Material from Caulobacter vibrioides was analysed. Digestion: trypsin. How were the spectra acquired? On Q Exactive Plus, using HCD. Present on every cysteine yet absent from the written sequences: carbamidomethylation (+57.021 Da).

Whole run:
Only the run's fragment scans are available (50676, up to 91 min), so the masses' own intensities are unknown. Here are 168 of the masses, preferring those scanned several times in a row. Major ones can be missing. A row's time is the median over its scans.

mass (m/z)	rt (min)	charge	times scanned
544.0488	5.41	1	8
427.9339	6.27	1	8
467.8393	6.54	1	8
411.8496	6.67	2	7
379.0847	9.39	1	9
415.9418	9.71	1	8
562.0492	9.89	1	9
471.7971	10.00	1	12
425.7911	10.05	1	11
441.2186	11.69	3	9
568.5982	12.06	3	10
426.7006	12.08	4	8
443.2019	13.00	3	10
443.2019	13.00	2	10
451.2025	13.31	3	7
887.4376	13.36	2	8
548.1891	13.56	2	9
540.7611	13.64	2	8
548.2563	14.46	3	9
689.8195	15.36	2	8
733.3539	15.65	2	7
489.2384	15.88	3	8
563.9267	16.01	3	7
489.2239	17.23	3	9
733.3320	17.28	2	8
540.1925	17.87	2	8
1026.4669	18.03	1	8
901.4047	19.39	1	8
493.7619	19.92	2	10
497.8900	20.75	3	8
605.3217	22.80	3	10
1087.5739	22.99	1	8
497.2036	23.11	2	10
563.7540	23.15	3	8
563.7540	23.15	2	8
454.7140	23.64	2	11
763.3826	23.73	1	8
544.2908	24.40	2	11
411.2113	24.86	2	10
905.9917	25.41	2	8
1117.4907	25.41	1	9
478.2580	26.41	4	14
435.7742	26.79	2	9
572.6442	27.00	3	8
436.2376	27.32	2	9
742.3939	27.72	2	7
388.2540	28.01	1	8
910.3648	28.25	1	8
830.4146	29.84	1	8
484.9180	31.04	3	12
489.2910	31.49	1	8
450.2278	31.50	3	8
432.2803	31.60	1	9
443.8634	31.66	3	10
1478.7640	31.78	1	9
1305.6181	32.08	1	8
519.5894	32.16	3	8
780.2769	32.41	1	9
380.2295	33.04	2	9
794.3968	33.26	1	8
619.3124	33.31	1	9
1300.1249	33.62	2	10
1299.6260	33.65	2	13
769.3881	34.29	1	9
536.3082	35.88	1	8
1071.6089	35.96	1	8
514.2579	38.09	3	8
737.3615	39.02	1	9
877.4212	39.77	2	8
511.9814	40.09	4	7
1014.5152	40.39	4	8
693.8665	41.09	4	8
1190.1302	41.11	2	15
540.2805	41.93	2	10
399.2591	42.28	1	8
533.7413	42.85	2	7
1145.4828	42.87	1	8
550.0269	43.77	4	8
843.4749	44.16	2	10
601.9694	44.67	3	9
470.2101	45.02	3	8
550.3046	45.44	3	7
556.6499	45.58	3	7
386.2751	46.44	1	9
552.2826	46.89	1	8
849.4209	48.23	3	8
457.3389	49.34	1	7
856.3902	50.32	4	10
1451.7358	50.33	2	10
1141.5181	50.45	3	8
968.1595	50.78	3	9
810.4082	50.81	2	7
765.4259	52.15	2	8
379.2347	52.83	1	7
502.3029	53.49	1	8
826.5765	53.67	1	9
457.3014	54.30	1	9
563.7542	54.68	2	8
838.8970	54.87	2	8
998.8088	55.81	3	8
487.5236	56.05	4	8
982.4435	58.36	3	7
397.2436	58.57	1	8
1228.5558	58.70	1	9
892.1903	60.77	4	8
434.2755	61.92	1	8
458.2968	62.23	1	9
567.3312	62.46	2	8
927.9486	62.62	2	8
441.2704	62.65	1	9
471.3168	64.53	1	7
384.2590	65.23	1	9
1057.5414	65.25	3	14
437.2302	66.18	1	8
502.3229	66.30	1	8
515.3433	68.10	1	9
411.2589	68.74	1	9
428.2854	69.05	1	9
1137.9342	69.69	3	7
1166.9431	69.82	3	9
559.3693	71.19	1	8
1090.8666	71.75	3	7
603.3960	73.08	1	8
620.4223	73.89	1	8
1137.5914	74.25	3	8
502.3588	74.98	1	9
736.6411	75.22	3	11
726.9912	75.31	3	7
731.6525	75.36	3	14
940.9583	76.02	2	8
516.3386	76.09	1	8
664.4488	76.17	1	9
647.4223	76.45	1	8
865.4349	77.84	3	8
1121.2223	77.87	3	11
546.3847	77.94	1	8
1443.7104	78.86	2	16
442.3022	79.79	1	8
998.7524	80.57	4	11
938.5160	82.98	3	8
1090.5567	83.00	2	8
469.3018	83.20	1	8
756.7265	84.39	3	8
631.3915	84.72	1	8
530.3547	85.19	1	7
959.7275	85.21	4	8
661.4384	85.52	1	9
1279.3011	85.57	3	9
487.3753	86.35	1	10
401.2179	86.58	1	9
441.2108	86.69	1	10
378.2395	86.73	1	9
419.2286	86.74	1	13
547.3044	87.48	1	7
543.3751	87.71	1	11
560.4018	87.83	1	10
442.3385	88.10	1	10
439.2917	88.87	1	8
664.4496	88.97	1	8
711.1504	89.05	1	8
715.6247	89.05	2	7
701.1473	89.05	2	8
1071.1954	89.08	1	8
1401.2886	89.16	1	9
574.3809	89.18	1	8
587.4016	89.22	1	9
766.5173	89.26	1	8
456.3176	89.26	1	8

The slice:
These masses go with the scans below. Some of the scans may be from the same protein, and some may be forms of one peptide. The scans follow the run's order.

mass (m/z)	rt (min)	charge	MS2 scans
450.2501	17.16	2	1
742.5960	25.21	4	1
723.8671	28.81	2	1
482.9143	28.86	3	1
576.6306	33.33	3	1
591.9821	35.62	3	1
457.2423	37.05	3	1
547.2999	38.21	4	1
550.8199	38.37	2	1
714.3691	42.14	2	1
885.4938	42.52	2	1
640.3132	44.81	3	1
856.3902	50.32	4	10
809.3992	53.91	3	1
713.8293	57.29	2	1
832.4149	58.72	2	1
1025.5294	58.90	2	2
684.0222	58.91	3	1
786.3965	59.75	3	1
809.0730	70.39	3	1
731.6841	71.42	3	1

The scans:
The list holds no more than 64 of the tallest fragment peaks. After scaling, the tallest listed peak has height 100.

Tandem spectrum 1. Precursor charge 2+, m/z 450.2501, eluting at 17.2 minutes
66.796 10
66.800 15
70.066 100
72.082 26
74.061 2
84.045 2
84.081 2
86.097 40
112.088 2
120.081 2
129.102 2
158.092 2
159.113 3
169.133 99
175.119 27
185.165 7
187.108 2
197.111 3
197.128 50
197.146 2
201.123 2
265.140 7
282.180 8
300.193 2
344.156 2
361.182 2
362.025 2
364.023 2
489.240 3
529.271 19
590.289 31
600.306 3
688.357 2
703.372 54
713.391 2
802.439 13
Labelled peaks: y1 +R at 175.119; y5 at 529.271; y5^2+ at 265.140; y6 +A at 600.306; y7 +L at 713.391; b2 +VS at 187.108; b3 +L at 300.193; y1-NH3 at 158.092; b3-H2O at 282.180; a2 at 159.113; int. SL at 201.123; immonium P at 70.066; immonium V at 72.082; immonium E-H2O at 84.045; immonium L/I at 86.097; immonium R-NH3 at 112.088
Assignment: VSLAPGAER
How sure: strong
Source protein: beta-glucosidase (CCNA_01162, A0A0H3C5R6)

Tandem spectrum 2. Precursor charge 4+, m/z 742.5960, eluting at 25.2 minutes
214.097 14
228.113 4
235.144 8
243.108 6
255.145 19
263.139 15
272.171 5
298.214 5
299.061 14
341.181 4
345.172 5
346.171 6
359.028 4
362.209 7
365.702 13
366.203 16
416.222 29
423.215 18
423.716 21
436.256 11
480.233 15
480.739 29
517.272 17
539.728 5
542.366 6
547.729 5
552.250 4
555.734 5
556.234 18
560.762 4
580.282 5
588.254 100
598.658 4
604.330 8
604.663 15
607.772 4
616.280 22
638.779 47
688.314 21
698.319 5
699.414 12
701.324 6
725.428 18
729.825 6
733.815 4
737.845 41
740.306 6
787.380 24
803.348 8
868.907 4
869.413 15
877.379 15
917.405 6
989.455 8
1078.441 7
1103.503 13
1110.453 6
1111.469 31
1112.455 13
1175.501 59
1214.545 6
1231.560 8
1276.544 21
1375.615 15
Labelled peaks: y5 at 580.282; y6 +C at 740.306; y7 +H at 877.379; y9 +SN at 1078.441; y9^2+ at 539.728; y10 +P at 1175.501; y10^2+ at 588.254; y11 +T at 1276.544; y11^2+ at 638.779; y12 +V at 1375.615; y12^2+ at 688.314; y13^2+ +V at 737.845; y14^2+ +V at 787.380; y15^2+ +Y at 868.907; b10 at 989.455; b11 +N at 1103.503; b11^2+ at 552.250; b12 +Q at 1231.560; b12^2+ at 616.280; b12-NH3 at 1214.545; b12-NH3^2+ at 607.772; int. YV-CO at 235.144; int. NQ at 243.108; int. YV at 263.139; int. VVV at 298.214; int. YVV at 362.209
Assignment: SVNSDKEASANQYVVVTPSNHCGFNSR
How sure: strong
Source protein: Acyl esterase protein (CCNA_00989, A0A0H3C6W3)

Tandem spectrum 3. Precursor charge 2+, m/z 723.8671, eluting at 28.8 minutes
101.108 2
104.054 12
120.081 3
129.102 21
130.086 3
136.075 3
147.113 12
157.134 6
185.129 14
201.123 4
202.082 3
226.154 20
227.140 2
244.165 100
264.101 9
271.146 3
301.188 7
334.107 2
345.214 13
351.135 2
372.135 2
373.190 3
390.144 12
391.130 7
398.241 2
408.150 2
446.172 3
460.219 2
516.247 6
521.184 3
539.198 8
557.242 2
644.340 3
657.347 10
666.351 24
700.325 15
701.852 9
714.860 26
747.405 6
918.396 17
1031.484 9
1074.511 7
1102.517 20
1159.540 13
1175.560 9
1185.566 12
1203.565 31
Labelled peaks: y1 +K at 147.113; y2 +P at 244.165; y3 +T at 345.214; y7 at 747.405; y12^2+ at 666.351; b6 at 700.325; b8 +SM at 918.396; b9 +L at 1031.484; b9^2+ at 516.247; b10 +A at 1102.517; b11 +T at 1203.565; y1-H2O at 129.102; y1-NH3 at 130.086; y2-H2O at 226.154; y2-NH3 at 227.140; y4-H2O at 398.241; y12-H2O^2+ at 657.347; a2 at 201.123; parent-H2O^2+ at 714.860; int. LA-CO at 157.134; int. LA at 185.129; int. DSM at 334.107; immonium K at 101.108; immonium M at 104.054
Assignment: DLRAEDSMLATPK
How sure: very strong
Source protein: beta-glucosidase (CCNA_01162, A0A0H3C5R6)

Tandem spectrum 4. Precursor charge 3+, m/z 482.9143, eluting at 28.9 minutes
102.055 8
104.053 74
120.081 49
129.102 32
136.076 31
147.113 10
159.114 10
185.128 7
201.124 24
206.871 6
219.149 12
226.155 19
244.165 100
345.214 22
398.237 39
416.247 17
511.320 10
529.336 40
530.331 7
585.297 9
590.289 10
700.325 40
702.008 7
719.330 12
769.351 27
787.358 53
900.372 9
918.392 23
The same neutral mass as scan 3, at another charge and at about the same time. Recurring here: scan 3's b6, b8, y1, y2 and y3.
Labelled peaks: y1 +K at 147.113; y2 +P at 244.165; y3 +T at 345.214; y4 +A at 416.247; y5 +L at 529.336; b5 at 585.297; b6 +D at 700.325; b7 +S at 787.358; b8 +M at 918.392; y1-H2O at 129.102; y2-H2O at 226.155; y4-H2O at 398.237; y5-H2O at 511.320; b7-H2O at 769.351; a2 at 201.124; int. LA at 185.128; immonium E at 102.055; immonium M at 104.053
Assignment: DLRAEDSMLATPK
How sure: very strong
Source protein: beta-glucosidase (CCNA_01162, A0A0H3C5R6)

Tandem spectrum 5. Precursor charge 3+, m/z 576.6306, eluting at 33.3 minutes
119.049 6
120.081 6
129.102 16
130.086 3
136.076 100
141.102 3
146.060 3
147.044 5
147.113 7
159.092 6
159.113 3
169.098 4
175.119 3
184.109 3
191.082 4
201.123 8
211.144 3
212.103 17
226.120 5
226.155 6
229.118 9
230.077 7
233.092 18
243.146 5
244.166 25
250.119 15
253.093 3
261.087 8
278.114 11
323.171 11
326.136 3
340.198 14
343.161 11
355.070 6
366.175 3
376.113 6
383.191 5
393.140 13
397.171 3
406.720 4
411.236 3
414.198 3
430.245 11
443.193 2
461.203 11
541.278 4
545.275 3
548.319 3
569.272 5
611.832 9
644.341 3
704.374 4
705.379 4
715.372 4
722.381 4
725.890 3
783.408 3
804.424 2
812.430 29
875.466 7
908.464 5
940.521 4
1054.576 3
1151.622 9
Labelled peaks: y1 +K at 147.113; y2 +P at 244.166; y3 +W at 430.245; y4 +D at 545.275; y5 +V at 644.341; y6 +A at 715.372; y7 +P at 812.430; y7^2+ at 406.720; y8 +K at 940.521; y9 +N at 1054.576; y10 +P at 1151.622; y11^2+ +A at 611.832; y13^2+ +DL at 725.890; b2 +YN at 278.114; b3 +D at 393.140; y1-H2O at 129.102; y1-NH3 at 130.086; y2-H2O at 226.155; b2-NH3 at 261.087; b3-NH3 at 376.113; a2 at 250.119; int. AP-CO at 141.102; int. AP at 169.098; int. PN-CO at 184.109; int. DL-CO at 201.123; int. PN at 212.103; int. DL at 229.118; int. ND at 230.077; int. NK at 243.146; int. PNK at 340.198; int. NDL at 343.161; int. PAVD at 383.191; int. APNK at 411.236; int. NDLA at 414.198; int. PAVDW at 569.272; immonium Y at 136.076; immonium W at 159.092
Assignment: YNDLAPNKPAVDWPK
How sure: very strong
Source protein: Acyl esterase protein (CCNA_00989, A0A0H3C6W3)

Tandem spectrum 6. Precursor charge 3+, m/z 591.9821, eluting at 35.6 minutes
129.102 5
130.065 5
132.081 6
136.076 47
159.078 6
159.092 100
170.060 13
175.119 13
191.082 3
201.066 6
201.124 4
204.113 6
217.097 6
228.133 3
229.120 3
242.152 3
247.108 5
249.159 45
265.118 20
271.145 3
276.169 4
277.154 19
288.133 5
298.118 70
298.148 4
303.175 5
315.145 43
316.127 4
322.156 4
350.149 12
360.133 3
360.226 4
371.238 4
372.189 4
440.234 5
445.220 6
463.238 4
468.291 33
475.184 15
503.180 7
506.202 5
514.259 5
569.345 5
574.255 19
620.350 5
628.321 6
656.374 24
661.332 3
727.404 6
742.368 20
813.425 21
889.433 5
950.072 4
Labelled peaks: y1 +R at 175.119; y3 +PV at 371.238; y4 +P at 468.291; y5 +T at 569.345; y6 +S at 656.374; y7 +A at 727.404; b8 at 813.425; y5-H2O^2+ at 276.169; b15-NH3^2+ at 742.368; int. KGDA at 372.189; immonium W at 159.092
Assignment: WLKGDAAAFSASTPPVR
How sure: strong
Source protein: Acyl esterase protein (CCNA_00989, A0A0H3C6W3)

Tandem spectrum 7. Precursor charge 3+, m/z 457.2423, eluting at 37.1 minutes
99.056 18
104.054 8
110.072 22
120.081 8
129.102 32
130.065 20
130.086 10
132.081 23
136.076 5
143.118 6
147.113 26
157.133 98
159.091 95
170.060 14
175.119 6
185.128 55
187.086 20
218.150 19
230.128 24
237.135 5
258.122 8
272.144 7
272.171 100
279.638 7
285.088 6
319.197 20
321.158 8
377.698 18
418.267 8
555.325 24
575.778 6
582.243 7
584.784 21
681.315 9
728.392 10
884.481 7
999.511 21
Labelled peaks: y1 +K at 147.113; y2 +A at 218.150; y3 +T at 319.197; y4 +V at 418.267; y5 +H at 555.325; y8 +DTL at 884.481; y9 +D at 999.511; b2 +LA at 185.128; y1-H2O at 129.102; y1-NH3 at 130.086; y10-NH3^2+ at 584.784; a2 at 157.133; int. AW-CO at 230.128; int. HV at 237.135; int. AW at 258.122; immonium H at 110.072; immonium W at 159.091
Assignment: LAWDDTLHVTAK
How sure: very strong
Source protein: beta-glucosidase (CCNA_01162, A0A0H3C5R6)

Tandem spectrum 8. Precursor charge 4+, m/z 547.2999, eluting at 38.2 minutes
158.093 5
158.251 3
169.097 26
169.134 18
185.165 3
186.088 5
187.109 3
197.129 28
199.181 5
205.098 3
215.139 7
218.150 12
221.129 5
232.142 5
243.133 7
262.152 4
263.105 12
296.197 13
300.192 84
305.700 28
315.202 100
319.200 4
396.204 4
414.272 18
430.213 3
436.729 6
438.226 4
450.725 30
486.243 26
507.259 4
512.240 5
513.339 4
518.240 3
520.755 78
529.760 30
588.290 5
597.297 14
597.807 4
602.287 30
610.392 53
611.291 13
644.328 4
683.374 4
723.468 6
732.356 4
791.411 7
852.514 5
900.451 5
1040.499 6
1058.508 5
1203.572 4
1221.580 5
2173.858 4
Labelled peaks: y2 +AK at 218.150; y3 +P at 315.202; y4 +V at 414.272; y5 +V at 513.339; y6 +P at 610.392; y6^2+ at 305.700; y7 +L at 723.468; y8 +E at 852.514; b2 +NA at 186.088; b6 at 644.328; b9 +AGQ at 900.451; b9^2+ at 450.725; b10^2+ +A at 486.243; b11 +S at 1058.508; b11^2+ at 529.760; b12 +Y at 1221.580; b12^2+ at 611.291; b14^2+ +IE at 732.356; b11-H2O at 1040.499; b11-H2O^2+ at 520.755; b12-H2O at 1203.572; b12-H2O^2+ at 602.287; a2 at 158.093; int. PA at 169.097; int. PV-CO at 169.134; int. PV at 197.129; int. IE-CO at 215.139; int. IE at 243.133; int. PVV at 296.197
Assignment: NAIHHAAGQASYIELPVVPAK
How sure: very strong
Source protein: Acyl esterase protein (CCNA_00989, A0A0H3C6W3)

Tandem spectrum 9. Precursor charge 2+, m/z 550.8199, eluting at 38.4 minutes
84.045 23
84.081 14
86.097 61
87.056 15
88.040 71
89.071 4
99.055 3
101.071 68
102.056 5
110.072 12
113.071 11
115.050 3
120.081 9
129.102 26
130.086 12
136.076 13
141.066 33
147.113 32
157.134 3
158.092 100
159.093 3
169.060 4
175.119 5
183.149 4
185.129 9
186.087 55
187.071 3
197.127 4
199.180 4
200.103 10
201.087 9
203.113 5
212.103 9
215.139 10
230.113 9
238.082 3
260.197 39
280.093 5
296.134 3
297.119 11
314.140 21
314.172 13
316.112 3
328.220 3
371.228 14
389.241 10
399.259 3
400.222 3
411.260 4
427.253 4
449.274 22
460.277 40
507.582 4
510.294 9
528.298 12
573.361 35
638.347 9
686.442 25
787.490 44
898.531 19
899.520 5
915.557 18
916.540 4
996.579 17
Labelled peaks: y1 +K at 147.113; y2 +I at 260.197; y3 +E at 389.241; y4 +A at 460.277; y5 +I at 573.361; y6 +L at 686.442; y7 +T at 787.490; y8 +Q at 915.557; b2 +NA at 186.087; y1-H2O at 129.102; y1-NH3 at 130.086; y3-H2O at 371.228; y8-NH3 at 898.531; y8-H2O^2+ at 449.274; b2-NH3 at 169.060; b3-H2O at 296.134; b3-NH3 at 297.119; a1 at 87.056; a2 at 158.092; int. IA-CO at 157.134; int. IA at 185.129; int. TL-H2O at 197.127; int. AQ at 200.103; int. AE at 201.087; int. QT-H2O at 212.103; int. TL at 215.139; int. QT at 230.113; int. IAE at 314.172; int. TLI at 328.220; int. TLIA at 399.259; int. LIAE at 427.253; immonium E-H2O at 84.045; immonium K-NH3 at 84.081; immonium L/I at 86.097; immonium Q at 101.071; immonium E at 102.056
Assignment: NAQTLIAEIK
How sure: very strong
Source protein: beta-glucosidase (CCNA_01162, A0A0H3C5R6)

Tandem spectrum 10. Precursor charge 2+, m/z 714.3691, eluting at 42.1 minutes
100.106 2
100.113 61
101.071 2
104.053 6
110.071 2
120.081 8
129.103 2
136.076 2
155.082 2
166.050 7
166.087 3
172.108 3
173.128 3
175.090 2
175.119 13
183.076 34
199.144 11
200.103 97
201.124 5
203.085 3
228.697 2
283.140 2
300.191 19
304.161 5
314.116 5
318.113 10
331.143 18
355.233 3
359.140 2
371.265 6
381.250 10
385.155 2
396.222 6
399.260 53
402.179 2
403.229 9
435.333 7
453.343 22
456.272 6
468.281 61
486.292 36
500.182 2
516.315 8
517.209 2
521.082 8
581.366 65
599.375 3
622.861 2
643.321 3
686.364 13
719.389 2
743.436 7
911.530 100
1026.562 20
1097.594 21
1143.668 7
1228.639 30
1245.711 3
Labelled peaks: y1 +R at 175.119; y2 +E at 304.161; y3 +V at 403.229; y4 +I at 516.315; y6 +NL at 743.436; y8 +PA at 911.530; y8^2+ at 456.272; y9 +D at 1026.562; y10 +A at 1097.594; y11 +M at 1228.639; b2 +AQ at 200.103; b3 +M at 331.143; b4 +A at 402.179; b5 +D at 517.209; b2-NH3 at 183.076; b3-NH3 at 314.116; b4-NH3 at 385.155; b5-NH3 at 500.182; a2 at 172.108; int. MA-CO at 175.090; int. MA at 203.085; int. PAN at 283.140; int. MAD at 318.113; int. PANL at 396.222; immonium Q at 101.071; immonium M at 104.053
Assignment: AQMADPANLIVER
How sure: very strong
Source protein: beta-glucosidase (CCNA_01162, A0A0H3C5R6)

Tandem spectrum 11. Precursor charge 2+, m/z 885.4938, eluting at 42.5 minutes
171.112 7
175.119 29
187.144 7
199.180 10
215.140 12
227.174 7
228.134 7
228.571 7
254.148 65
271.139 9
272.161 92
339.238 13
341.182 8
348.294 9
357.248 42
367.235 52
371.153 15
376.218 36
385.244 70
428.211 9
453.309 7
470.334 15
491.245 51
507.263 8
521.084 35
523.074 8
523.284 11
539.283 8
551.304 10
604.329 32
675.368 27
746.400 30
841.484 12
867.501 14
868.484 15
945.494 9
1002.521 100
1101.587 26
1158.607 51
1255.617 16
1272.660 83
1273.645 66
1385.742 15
Labelled peaks: y3 +TQK at 376.218; y4 +D at 491.245; y5 +L at 604.329; y6 +A at 675.368; y7 +A at 746.400; y9 +AQ at 945.494; y10 +G at 1002.521; y11 +V at 1101.587; y11^2+ at 551.304; y12 +G at 1158.607; y13 +N at 1272.660; y14 +I at 1385.742; b2 +IG at 171.112; b3 +T at 272.161; b4 +L at 385.244; y13-NH3 at 1255.617; b3-H2O at 254.148; b4-H2O at 367.235; a4 at 357.248; int. TL-CO at 187.144; int. LI-CO at 199.180; int. TL at 215.140; int. LI at 227.174; int. IN at 228.134; int. NGV at 271.139
Assignment: IGTLINGVGAQAALDTQK
How sure: very strong
Source protein: beta-glucosidase (CCNA_01162, A0A0H3C5R6)

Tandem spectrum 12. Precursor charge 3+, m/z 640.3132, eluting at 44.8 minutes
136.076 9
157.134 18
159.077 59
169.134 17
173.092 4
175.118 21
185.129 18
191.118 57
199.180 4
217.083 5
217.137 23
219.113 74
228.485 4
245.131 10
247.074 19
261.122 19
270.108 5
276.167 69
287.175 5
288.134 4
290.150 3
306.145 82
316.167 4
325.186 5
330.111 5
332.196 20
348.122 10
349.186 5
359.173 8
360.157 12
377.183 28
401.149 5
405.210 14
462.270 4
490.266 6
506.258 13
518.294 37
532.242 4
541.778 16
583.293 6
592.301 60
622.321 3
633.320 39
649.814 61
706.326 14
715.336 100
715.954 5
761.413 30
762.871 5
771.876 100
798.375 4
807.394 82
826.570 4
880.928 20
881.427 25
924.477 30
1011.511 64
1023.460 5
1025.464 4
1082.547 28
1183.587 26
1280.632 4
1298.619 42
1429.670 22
Labelled peaks: y1 +R at 175.118; y2 +T at 276.167; y3 +E at 405.210; y4 +I at 518.294; y5 +D at 633.320; y6 +K at 761.413; y7 +Y at 924.477; y8 +S at 1011.511; y8^2+ at 506.258; y9 +A at 1082.547; y9^2+ at 541.778; y10 +T at 1183.587; y10^2+ at 592.301; y11 +D at 1298.619; y11^2+ at 649.814; y12 +M at 1429.670; y12^2+ at 715.336; y13^2+ +L at 771.876; y14^2+ +A at 807.394; y15^2+ +F at 880.928; b2 +SA at 159.077; b3 +F at 306.145; b4 +A at 377.183; b5 +L at 490.266; y10-H2O^2+ at 583.293; y12-H2O^2+ at 706.326; y13-H2O^2+ at 762.871; b3-H2O at 288.134; b4-H2O at 359.173; a4 at 349.186; a5 at 462.270; int. AL-CO at 157.134; int. TA at 173.092; int. AL at 185.129; int. AF-CO at 191.118; int. DT at 217.083; int. LM-CO at 217.137; int. AF at 219.113; int. LM at 245.131; int. MD at 247.074; int. AFA at 290.150; int. ALM at 316.167; int. MDT-H2O at 330.111; int. FAL at 332.196; int. MDT at 348.122; int. LMD at 360.157; immonium Y at 136.076; y15^2+ isotope at 881.427
Assignment: SAFALMDTASYKDIETR
How sure: very strong
Source protein: Conserved hypothetical membrane protein (CCNA_01724, A0A0H3C8N5)

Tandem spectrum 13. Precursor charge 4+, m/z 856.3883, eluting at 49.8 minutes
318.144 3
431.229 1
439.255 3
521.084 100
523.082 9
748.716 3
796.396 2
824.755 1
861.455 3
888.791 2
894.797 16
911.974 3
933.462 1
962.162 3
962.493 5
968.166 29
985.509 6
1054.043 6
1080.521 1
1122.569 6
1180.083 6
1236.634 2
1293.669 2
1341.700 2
Labelled peaks: none
Assignment: not identified

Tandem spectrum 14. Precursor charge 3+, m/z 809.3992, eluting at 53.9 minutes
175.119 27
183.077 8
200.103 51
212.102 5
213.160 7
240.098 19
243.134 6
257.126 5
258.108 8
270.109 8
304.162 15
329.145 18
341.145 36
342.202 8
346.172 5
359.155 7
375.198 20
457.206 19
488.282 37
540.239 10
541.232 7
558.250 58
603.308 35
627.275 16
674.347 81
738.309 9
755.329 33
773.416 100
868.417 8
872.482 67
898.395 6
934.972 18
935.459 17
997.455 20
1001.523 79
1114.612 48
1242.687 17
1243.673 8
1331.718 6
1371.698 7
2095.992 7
Labelled peaks: y1 +R at 175.119; y2 +E at 304.162; y3 +A at 375.198; y4 +L at 488.282; y5 +D at 603.308; y6 +A at 674.347; y7 +V at 773.416; y8 +V at 872.482; y9 +E at 1001.523; y10 +L at 1114.612; y18^2+ at 934.972; b2 +AQ at 200.103; b3 +E at 329.145; b4 +Q at 457.206; b5 +T at 558.250; b9 at 898.395; b2-NH3 at 183.077; b5-H2O at 540.239; b5-NH3 at 541.232; int. QE-H2O at 240.098; int. LE at 243.134; int. QQ at 257.126; int. QE at 258.108; int. PGD at 270.109; int. PGDA at 341.145; int. LEV at 342.202; int. EQT at 359.155
Assignment: AQEQTPGDASAQQLEVVADLAER
How sure: very strong
Source protein: Sulfite reductase, beta subunit (cysI, A0A0H3C5T3)

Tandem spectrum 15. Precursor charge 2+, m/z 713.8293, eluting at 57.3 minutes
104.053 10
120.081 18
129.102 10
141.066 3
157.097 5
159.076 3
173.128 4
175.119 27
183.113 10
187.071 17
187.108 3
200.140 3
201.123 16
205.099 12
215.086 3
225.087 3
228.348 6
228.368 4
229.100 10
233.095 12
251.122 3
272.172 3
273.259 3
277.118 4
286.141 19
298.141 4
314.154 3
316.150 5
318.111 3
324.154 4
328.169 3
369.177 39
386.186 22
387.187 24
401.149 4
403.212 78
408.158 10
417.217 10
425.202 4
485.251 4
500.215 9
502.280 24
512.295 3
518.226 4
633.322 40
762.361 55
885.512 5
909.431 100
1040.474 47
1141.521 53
Labelled peaks: y1 +R at 175.119; y3 +PM at 403.212; y4 +V at 502.280; y5 +M at 633.322; y6 +E at 762.361; y7 +F at 909.431; y8 +M at 1040.474; y9 +T at 1141.521; b2 +AD at 187.071; b3 +V at 286.141; b4 +T at 387.187; b5 +M at 518.226; y3-NH3 at 386.186; y4-NH3 at 485.251; b4-H2O at 369.177; b5-H2O at 500.215; a2 at 159.076; int. VT-CO at 173.128; int. VT-H2O at 183.113; int. VT at 201.123; int. TM-CO at 205.099; int. TM-H2O at 215.086; int. PM at 229.100; int. TM at 233.095; int. FE at 277.118; int. DVT-H2O at 298.141; int. DVT at 316.150; int. MVP at 328.169; int. MFE at 408.158; immonium M at 104.053; immonium F at 120.081
Assignment: ADVTMFEMVPMR
How sure: very strong
Source protein: Acyl esterase protein (CCNA_00989, A0A0H3C6W3)

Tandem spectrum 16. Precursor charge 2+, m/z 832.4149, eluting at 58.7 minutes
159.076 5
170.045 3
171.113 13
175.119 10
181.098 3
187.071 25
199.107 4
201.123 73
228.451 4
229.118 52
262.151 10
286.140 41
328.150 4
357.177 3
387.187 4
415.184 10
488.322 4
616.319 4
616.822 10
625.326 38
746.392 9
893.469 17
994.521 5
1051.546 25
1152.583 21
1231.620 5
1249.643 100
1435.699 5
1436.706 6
Labelled peaks: y1 +R at 175.119; y2 +S at 262.151; y4 +LI at 488.322; y6 +EE at 746.392; y7 +F at 893.469; y8 +T at 994.521; y9 +G at 1051.546; y10 +T at 1152.583; y11 +P at 1249.643; y11^2+ at 625.326; y13 +GE at 1435.699; b2 +DL at 229.118; b3 +G at 286.140; b4 +E at 415.184; y11-H2O at 1231.620; y11-H2O^2+ at 616.319; y11-NH3^2+ at 616.822; a2 at 201.123; a4 at 387.187; int. TG at 159.076; int. LG at 171.113; int. PT-H2O at 181.098; int. GE at 187.071; int. PT at 199.107; int. EPT at 328.150; int. PTGT at 357.177; y13 isotope at 1436.706
Assignment: DLGEPTGTFEELISR
How sure: very strong
Source protein: Acyl esterase protein (CCNA_00989, A0A0H3C6W3)

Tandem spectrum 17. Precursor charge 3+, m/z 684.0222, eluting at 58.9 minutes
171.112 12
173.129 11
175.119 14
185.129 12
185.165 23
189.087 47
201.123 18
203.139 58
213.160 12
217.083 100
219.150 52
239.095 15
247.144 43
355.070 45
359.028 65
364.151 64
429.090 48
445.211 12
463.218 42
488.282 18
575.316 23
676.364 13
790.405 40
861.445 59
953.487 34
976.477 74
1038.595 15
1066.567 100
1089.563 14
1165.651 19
Labelled peaks: y1 +R at 175.119; y4 +EAI at 488.282; y5 +S at 575.316; y6 +T at 676.364; y7 +N at 790.405; y8 +A at 861.445; y9 +D at 976.477; y10 +L at 1089.563; b2 +SE at 217.083; b3 +F at 364.151; b4 +V at 463.218; b4-H2O at 445.211; a2 at 189.087; int. SL-CO at 173.129; int. LA at 185.129; int. VI-CO at 185.165; int. SL at 201.123; int. VI at 213.160; int. FV-CO at 219.150; int. FV at 247.144
Assignment: SEFVILANSLDANTSEAIR
How sure: very strong
Source protein: Conserved hypothetical membrane protein (CCNA_01724, A0A0H3C8N5)

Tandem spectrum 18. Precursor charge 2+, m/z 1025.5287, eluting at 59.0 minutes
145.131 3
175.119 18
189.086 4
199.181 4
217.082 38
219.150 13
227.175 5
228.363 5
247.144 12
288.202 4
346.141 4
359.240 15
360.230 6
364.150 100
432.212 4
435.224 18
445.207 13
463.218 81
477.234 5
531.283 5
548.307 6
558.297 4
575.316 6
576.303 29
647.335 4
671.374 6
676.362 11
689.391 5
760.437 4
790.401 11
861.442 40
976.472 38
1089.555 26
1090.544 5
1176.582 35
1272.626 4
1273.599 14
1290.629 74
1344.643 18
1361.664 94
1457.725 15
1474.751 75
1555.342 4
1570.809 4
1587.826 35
The same neutral mass as scan 17, in a different charge state and at about the same time. The peaks in common include that scan's b4, y1, y5, y6, y7, y8, y9 and y10.
Labelled peaks: y1 +R at 175.119; y2 +I at 288.202; y3 +A at 359.240; y5 +SE at 575.316; y6 +T at 676.362; y7 +N at 790.401; y8 +A at 861.442; y9 +D at 976.472; y10 +L at 1089.555; y11 +S at 1176.582; y12 +N at 1290.629; y13 +A at 1361.664; y14 +L at 1474.751; y15 +I at 1587.826; b2 +SE at 217.082; b3 +F at 364.150; b4 +V at 463.218; b5 +I at 576.303; b6 +L at 689.391; y12-H2O at 1272.626; y12-NH3 at 1273.599; y13-NH3 at 1344.643; y15-NH3 at 1570.809; b3-H2O at 346.141; b4-H2O at 445.207; b5-H2O at 558.297; b6-H2O at 671.374; b14-H2O at 1457.725; a2 at 189.086; a4 at 435.224; a5 at 548.307; int. IL-CO at 199.181; int. FV-CO at 219.150; int. IL at 227.175; int. FV at 247.144; int. FVI at 360.230
Assignment: SEFVILANSLDANTSEAIR
How sure: very strong
Source protein: Conserved hypothetical membrane protein (CCNA_01724, A0A0H3C8N5)

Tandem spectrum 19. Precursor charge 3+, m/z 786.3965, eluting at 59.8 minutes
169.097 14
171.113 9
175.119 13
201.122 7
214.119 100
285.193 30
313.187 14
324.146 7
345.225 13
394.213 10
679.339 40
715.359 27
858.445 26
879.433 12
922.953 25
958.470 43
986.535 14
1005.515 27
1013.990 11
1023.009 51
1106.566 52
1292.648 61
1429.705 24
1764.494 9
Labelled peaks: y1 +R at 175.119; y3 +VA at 345.225; y7^2+ at 394.213; y8 +A at 858.445; y9 +F at 1005.515; y10 +T at 1106.566; y11 +W at 1292.648; y12 +H at 1429.705; y12^2+ at 715.359; y16^2+ at 879.433; y17^2+ +S at 922.953; y18^2+ +A at 958.470; y19^2+ +E at 1023.009; b3 +AAA at 214.119; b4 +V at 313.187; y19-H2O^2+ at 1013.990; a4 at 285.193; int. AP at 169.097; int. AV at 171.113; int. HW at 324.146
Assignment: AAAVEASASGLHWTFAPMVDVAR
How sure: very strong
Source protein: beta-glucosidase (CCNA_01162, A0A0H3C5R6)

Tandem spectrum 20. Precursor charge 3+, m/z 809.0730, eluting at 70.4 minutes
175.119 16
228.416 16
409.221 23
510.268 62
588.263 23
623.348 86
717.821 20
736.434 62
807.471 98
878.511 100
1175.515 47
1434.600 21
Labelled peaks: y1 +R at 175.119; y3 +YA at 409.221; y4 +T at 510.268; y5 +L at 623.348; y6 +I at 736.434; y7 +A at 807.471; y8 +A at 878.511; b14 at 1434.600; b14^2+ at 717.821
Assignment: AGMPAFKDDISDADLAAILTYAR
How sure: strong
Source protein: Cytochrome c oxidase polypeptide II (CCNA_01144, A0A0H3C5Q4)

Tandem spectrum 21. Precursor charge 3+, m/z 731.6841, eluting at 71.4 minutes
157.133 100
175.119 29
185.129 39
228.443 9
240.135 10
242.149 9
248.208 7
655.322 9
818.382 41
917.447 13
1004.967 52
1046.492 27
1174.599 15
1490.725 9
Labelled peaks: y1 +R at 175.119; y5 at 655.322; y6 +Y at 818.382; y7 +V at 917.447; y8 +E at 1046.492; y17^2+ at 1004.967; b2 +AL at 185.129; b3 +G at 242.149; a2 at 157.133
Assignment: ALGSIDFDAEKEVYAFFDR
How sure: strong
Source protein: Acyl esterase protein (CCNA_00989, A0A0H3C6W3)

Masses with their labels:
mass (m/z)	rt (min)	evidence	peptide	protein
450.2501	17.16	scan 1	VSLAPGAER	beta-glucosidase (A0A0H3C5R6)
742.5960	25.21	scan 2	SVNSDKEASANQYVVVTPSNHCGFNSR	Acyl esterase protein (A0A0H3C6W3)
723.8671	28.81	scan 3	DLRAEDSMLATPK	beta-glucosidase (A0A0H3C5R6)
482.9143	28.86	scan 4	DLRAEDSMLATPK	beta-glucosidase (A0A0H3C5R6)
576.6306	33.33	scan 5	YNDLAPNKPAVDWPK	Acyl esterase protein (A0A0H3C6W3)
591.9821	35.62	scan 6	WLKGDAAAFSASTPPVR	Acyl esterase protein (A0A0H3C6W3)
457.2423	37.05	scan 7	LAWDDTLHVTAK	beta-glucosidase (A0A0H3C5R6)
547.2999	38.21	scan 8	NAIHHAAGQASYIELPVVPAK	Acyl esterase protein (A0A0H3C6W3)
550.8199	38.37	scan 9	NAQTLIAEIK	beta-glucosidase (A0A0H3C5R6)
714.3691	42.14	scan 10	AQMADPANLIVER	beta-glucosidase (A0A0H3C5R6)
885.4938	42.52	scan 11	IGTLINGVGAQAALDTQK	beta-glucosidase (A0A0H3C5R6)
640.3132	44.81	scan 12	SAFALMDTASYKDIETR	Conserved hypothetical membrane protein (A0A0H3C8N5)
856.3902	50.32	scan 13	unassigned	-
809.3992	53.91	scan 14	AQEQTPGDASAQQLEVVADLAER	cysI
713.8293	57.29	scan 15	ADVTMFEMVPMR	Acyl esterase protein (A0A0H3C6W3)
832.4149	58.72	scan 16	DLGEPTGTFEELISR	Acyl esterase protein (A0A0H3C6W3)
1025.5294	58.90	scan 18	SEFVILANSLDANTSEAIR	Conserved hypothetical membrane protein (A0A0H3C8N5)
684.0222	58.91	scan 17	SEFVILANSLDANTSEAIR	Conserved hypothetical membrane protein (A0A0H3C8N5)
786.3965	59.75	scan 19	AAAVEASASGLHWTFAPMVDVAR	beta-glucosidase (A0A0H3C5R6)
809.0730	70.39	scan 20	AGMPAFKDDISDADLAAILTYAR	Cytochrome c oxidase polypeptide II (A0A0H3C5Q4)
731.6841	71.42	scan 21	ALGSIDFDAEKEVYAFFDR	Acyl esterase protein (A0A0H3C6W3)

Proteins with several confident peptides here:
- Scans 1, 3, 4, 7, 9, 10, 11 and 19: 7 peptides of beta-glucosidase (CCNA_01162, A0A0H3C5R6). These scans cover residues 81-90, 94-111, 158-180, 213-225, 464-476, 660-671 and 708-716 of its 767 residues.
- Scans 2, 5, 6, 8, 15, 16 and 21: 7 peptides of Acyl esterase protein (CCNA_00989, A0A0H3C6W3). These scans cover residues 41-52, 232-246, 259-273, 320-346, 358-393 and 613-633 of its 633 residues.
- Scans 12, 17 and 18: 2 peptides of Conserved hypothetical membrane protein (CCNA_01724, A0A0H3C8N5). These scans cover residues 135-151 and 185-203 of its 250 residues.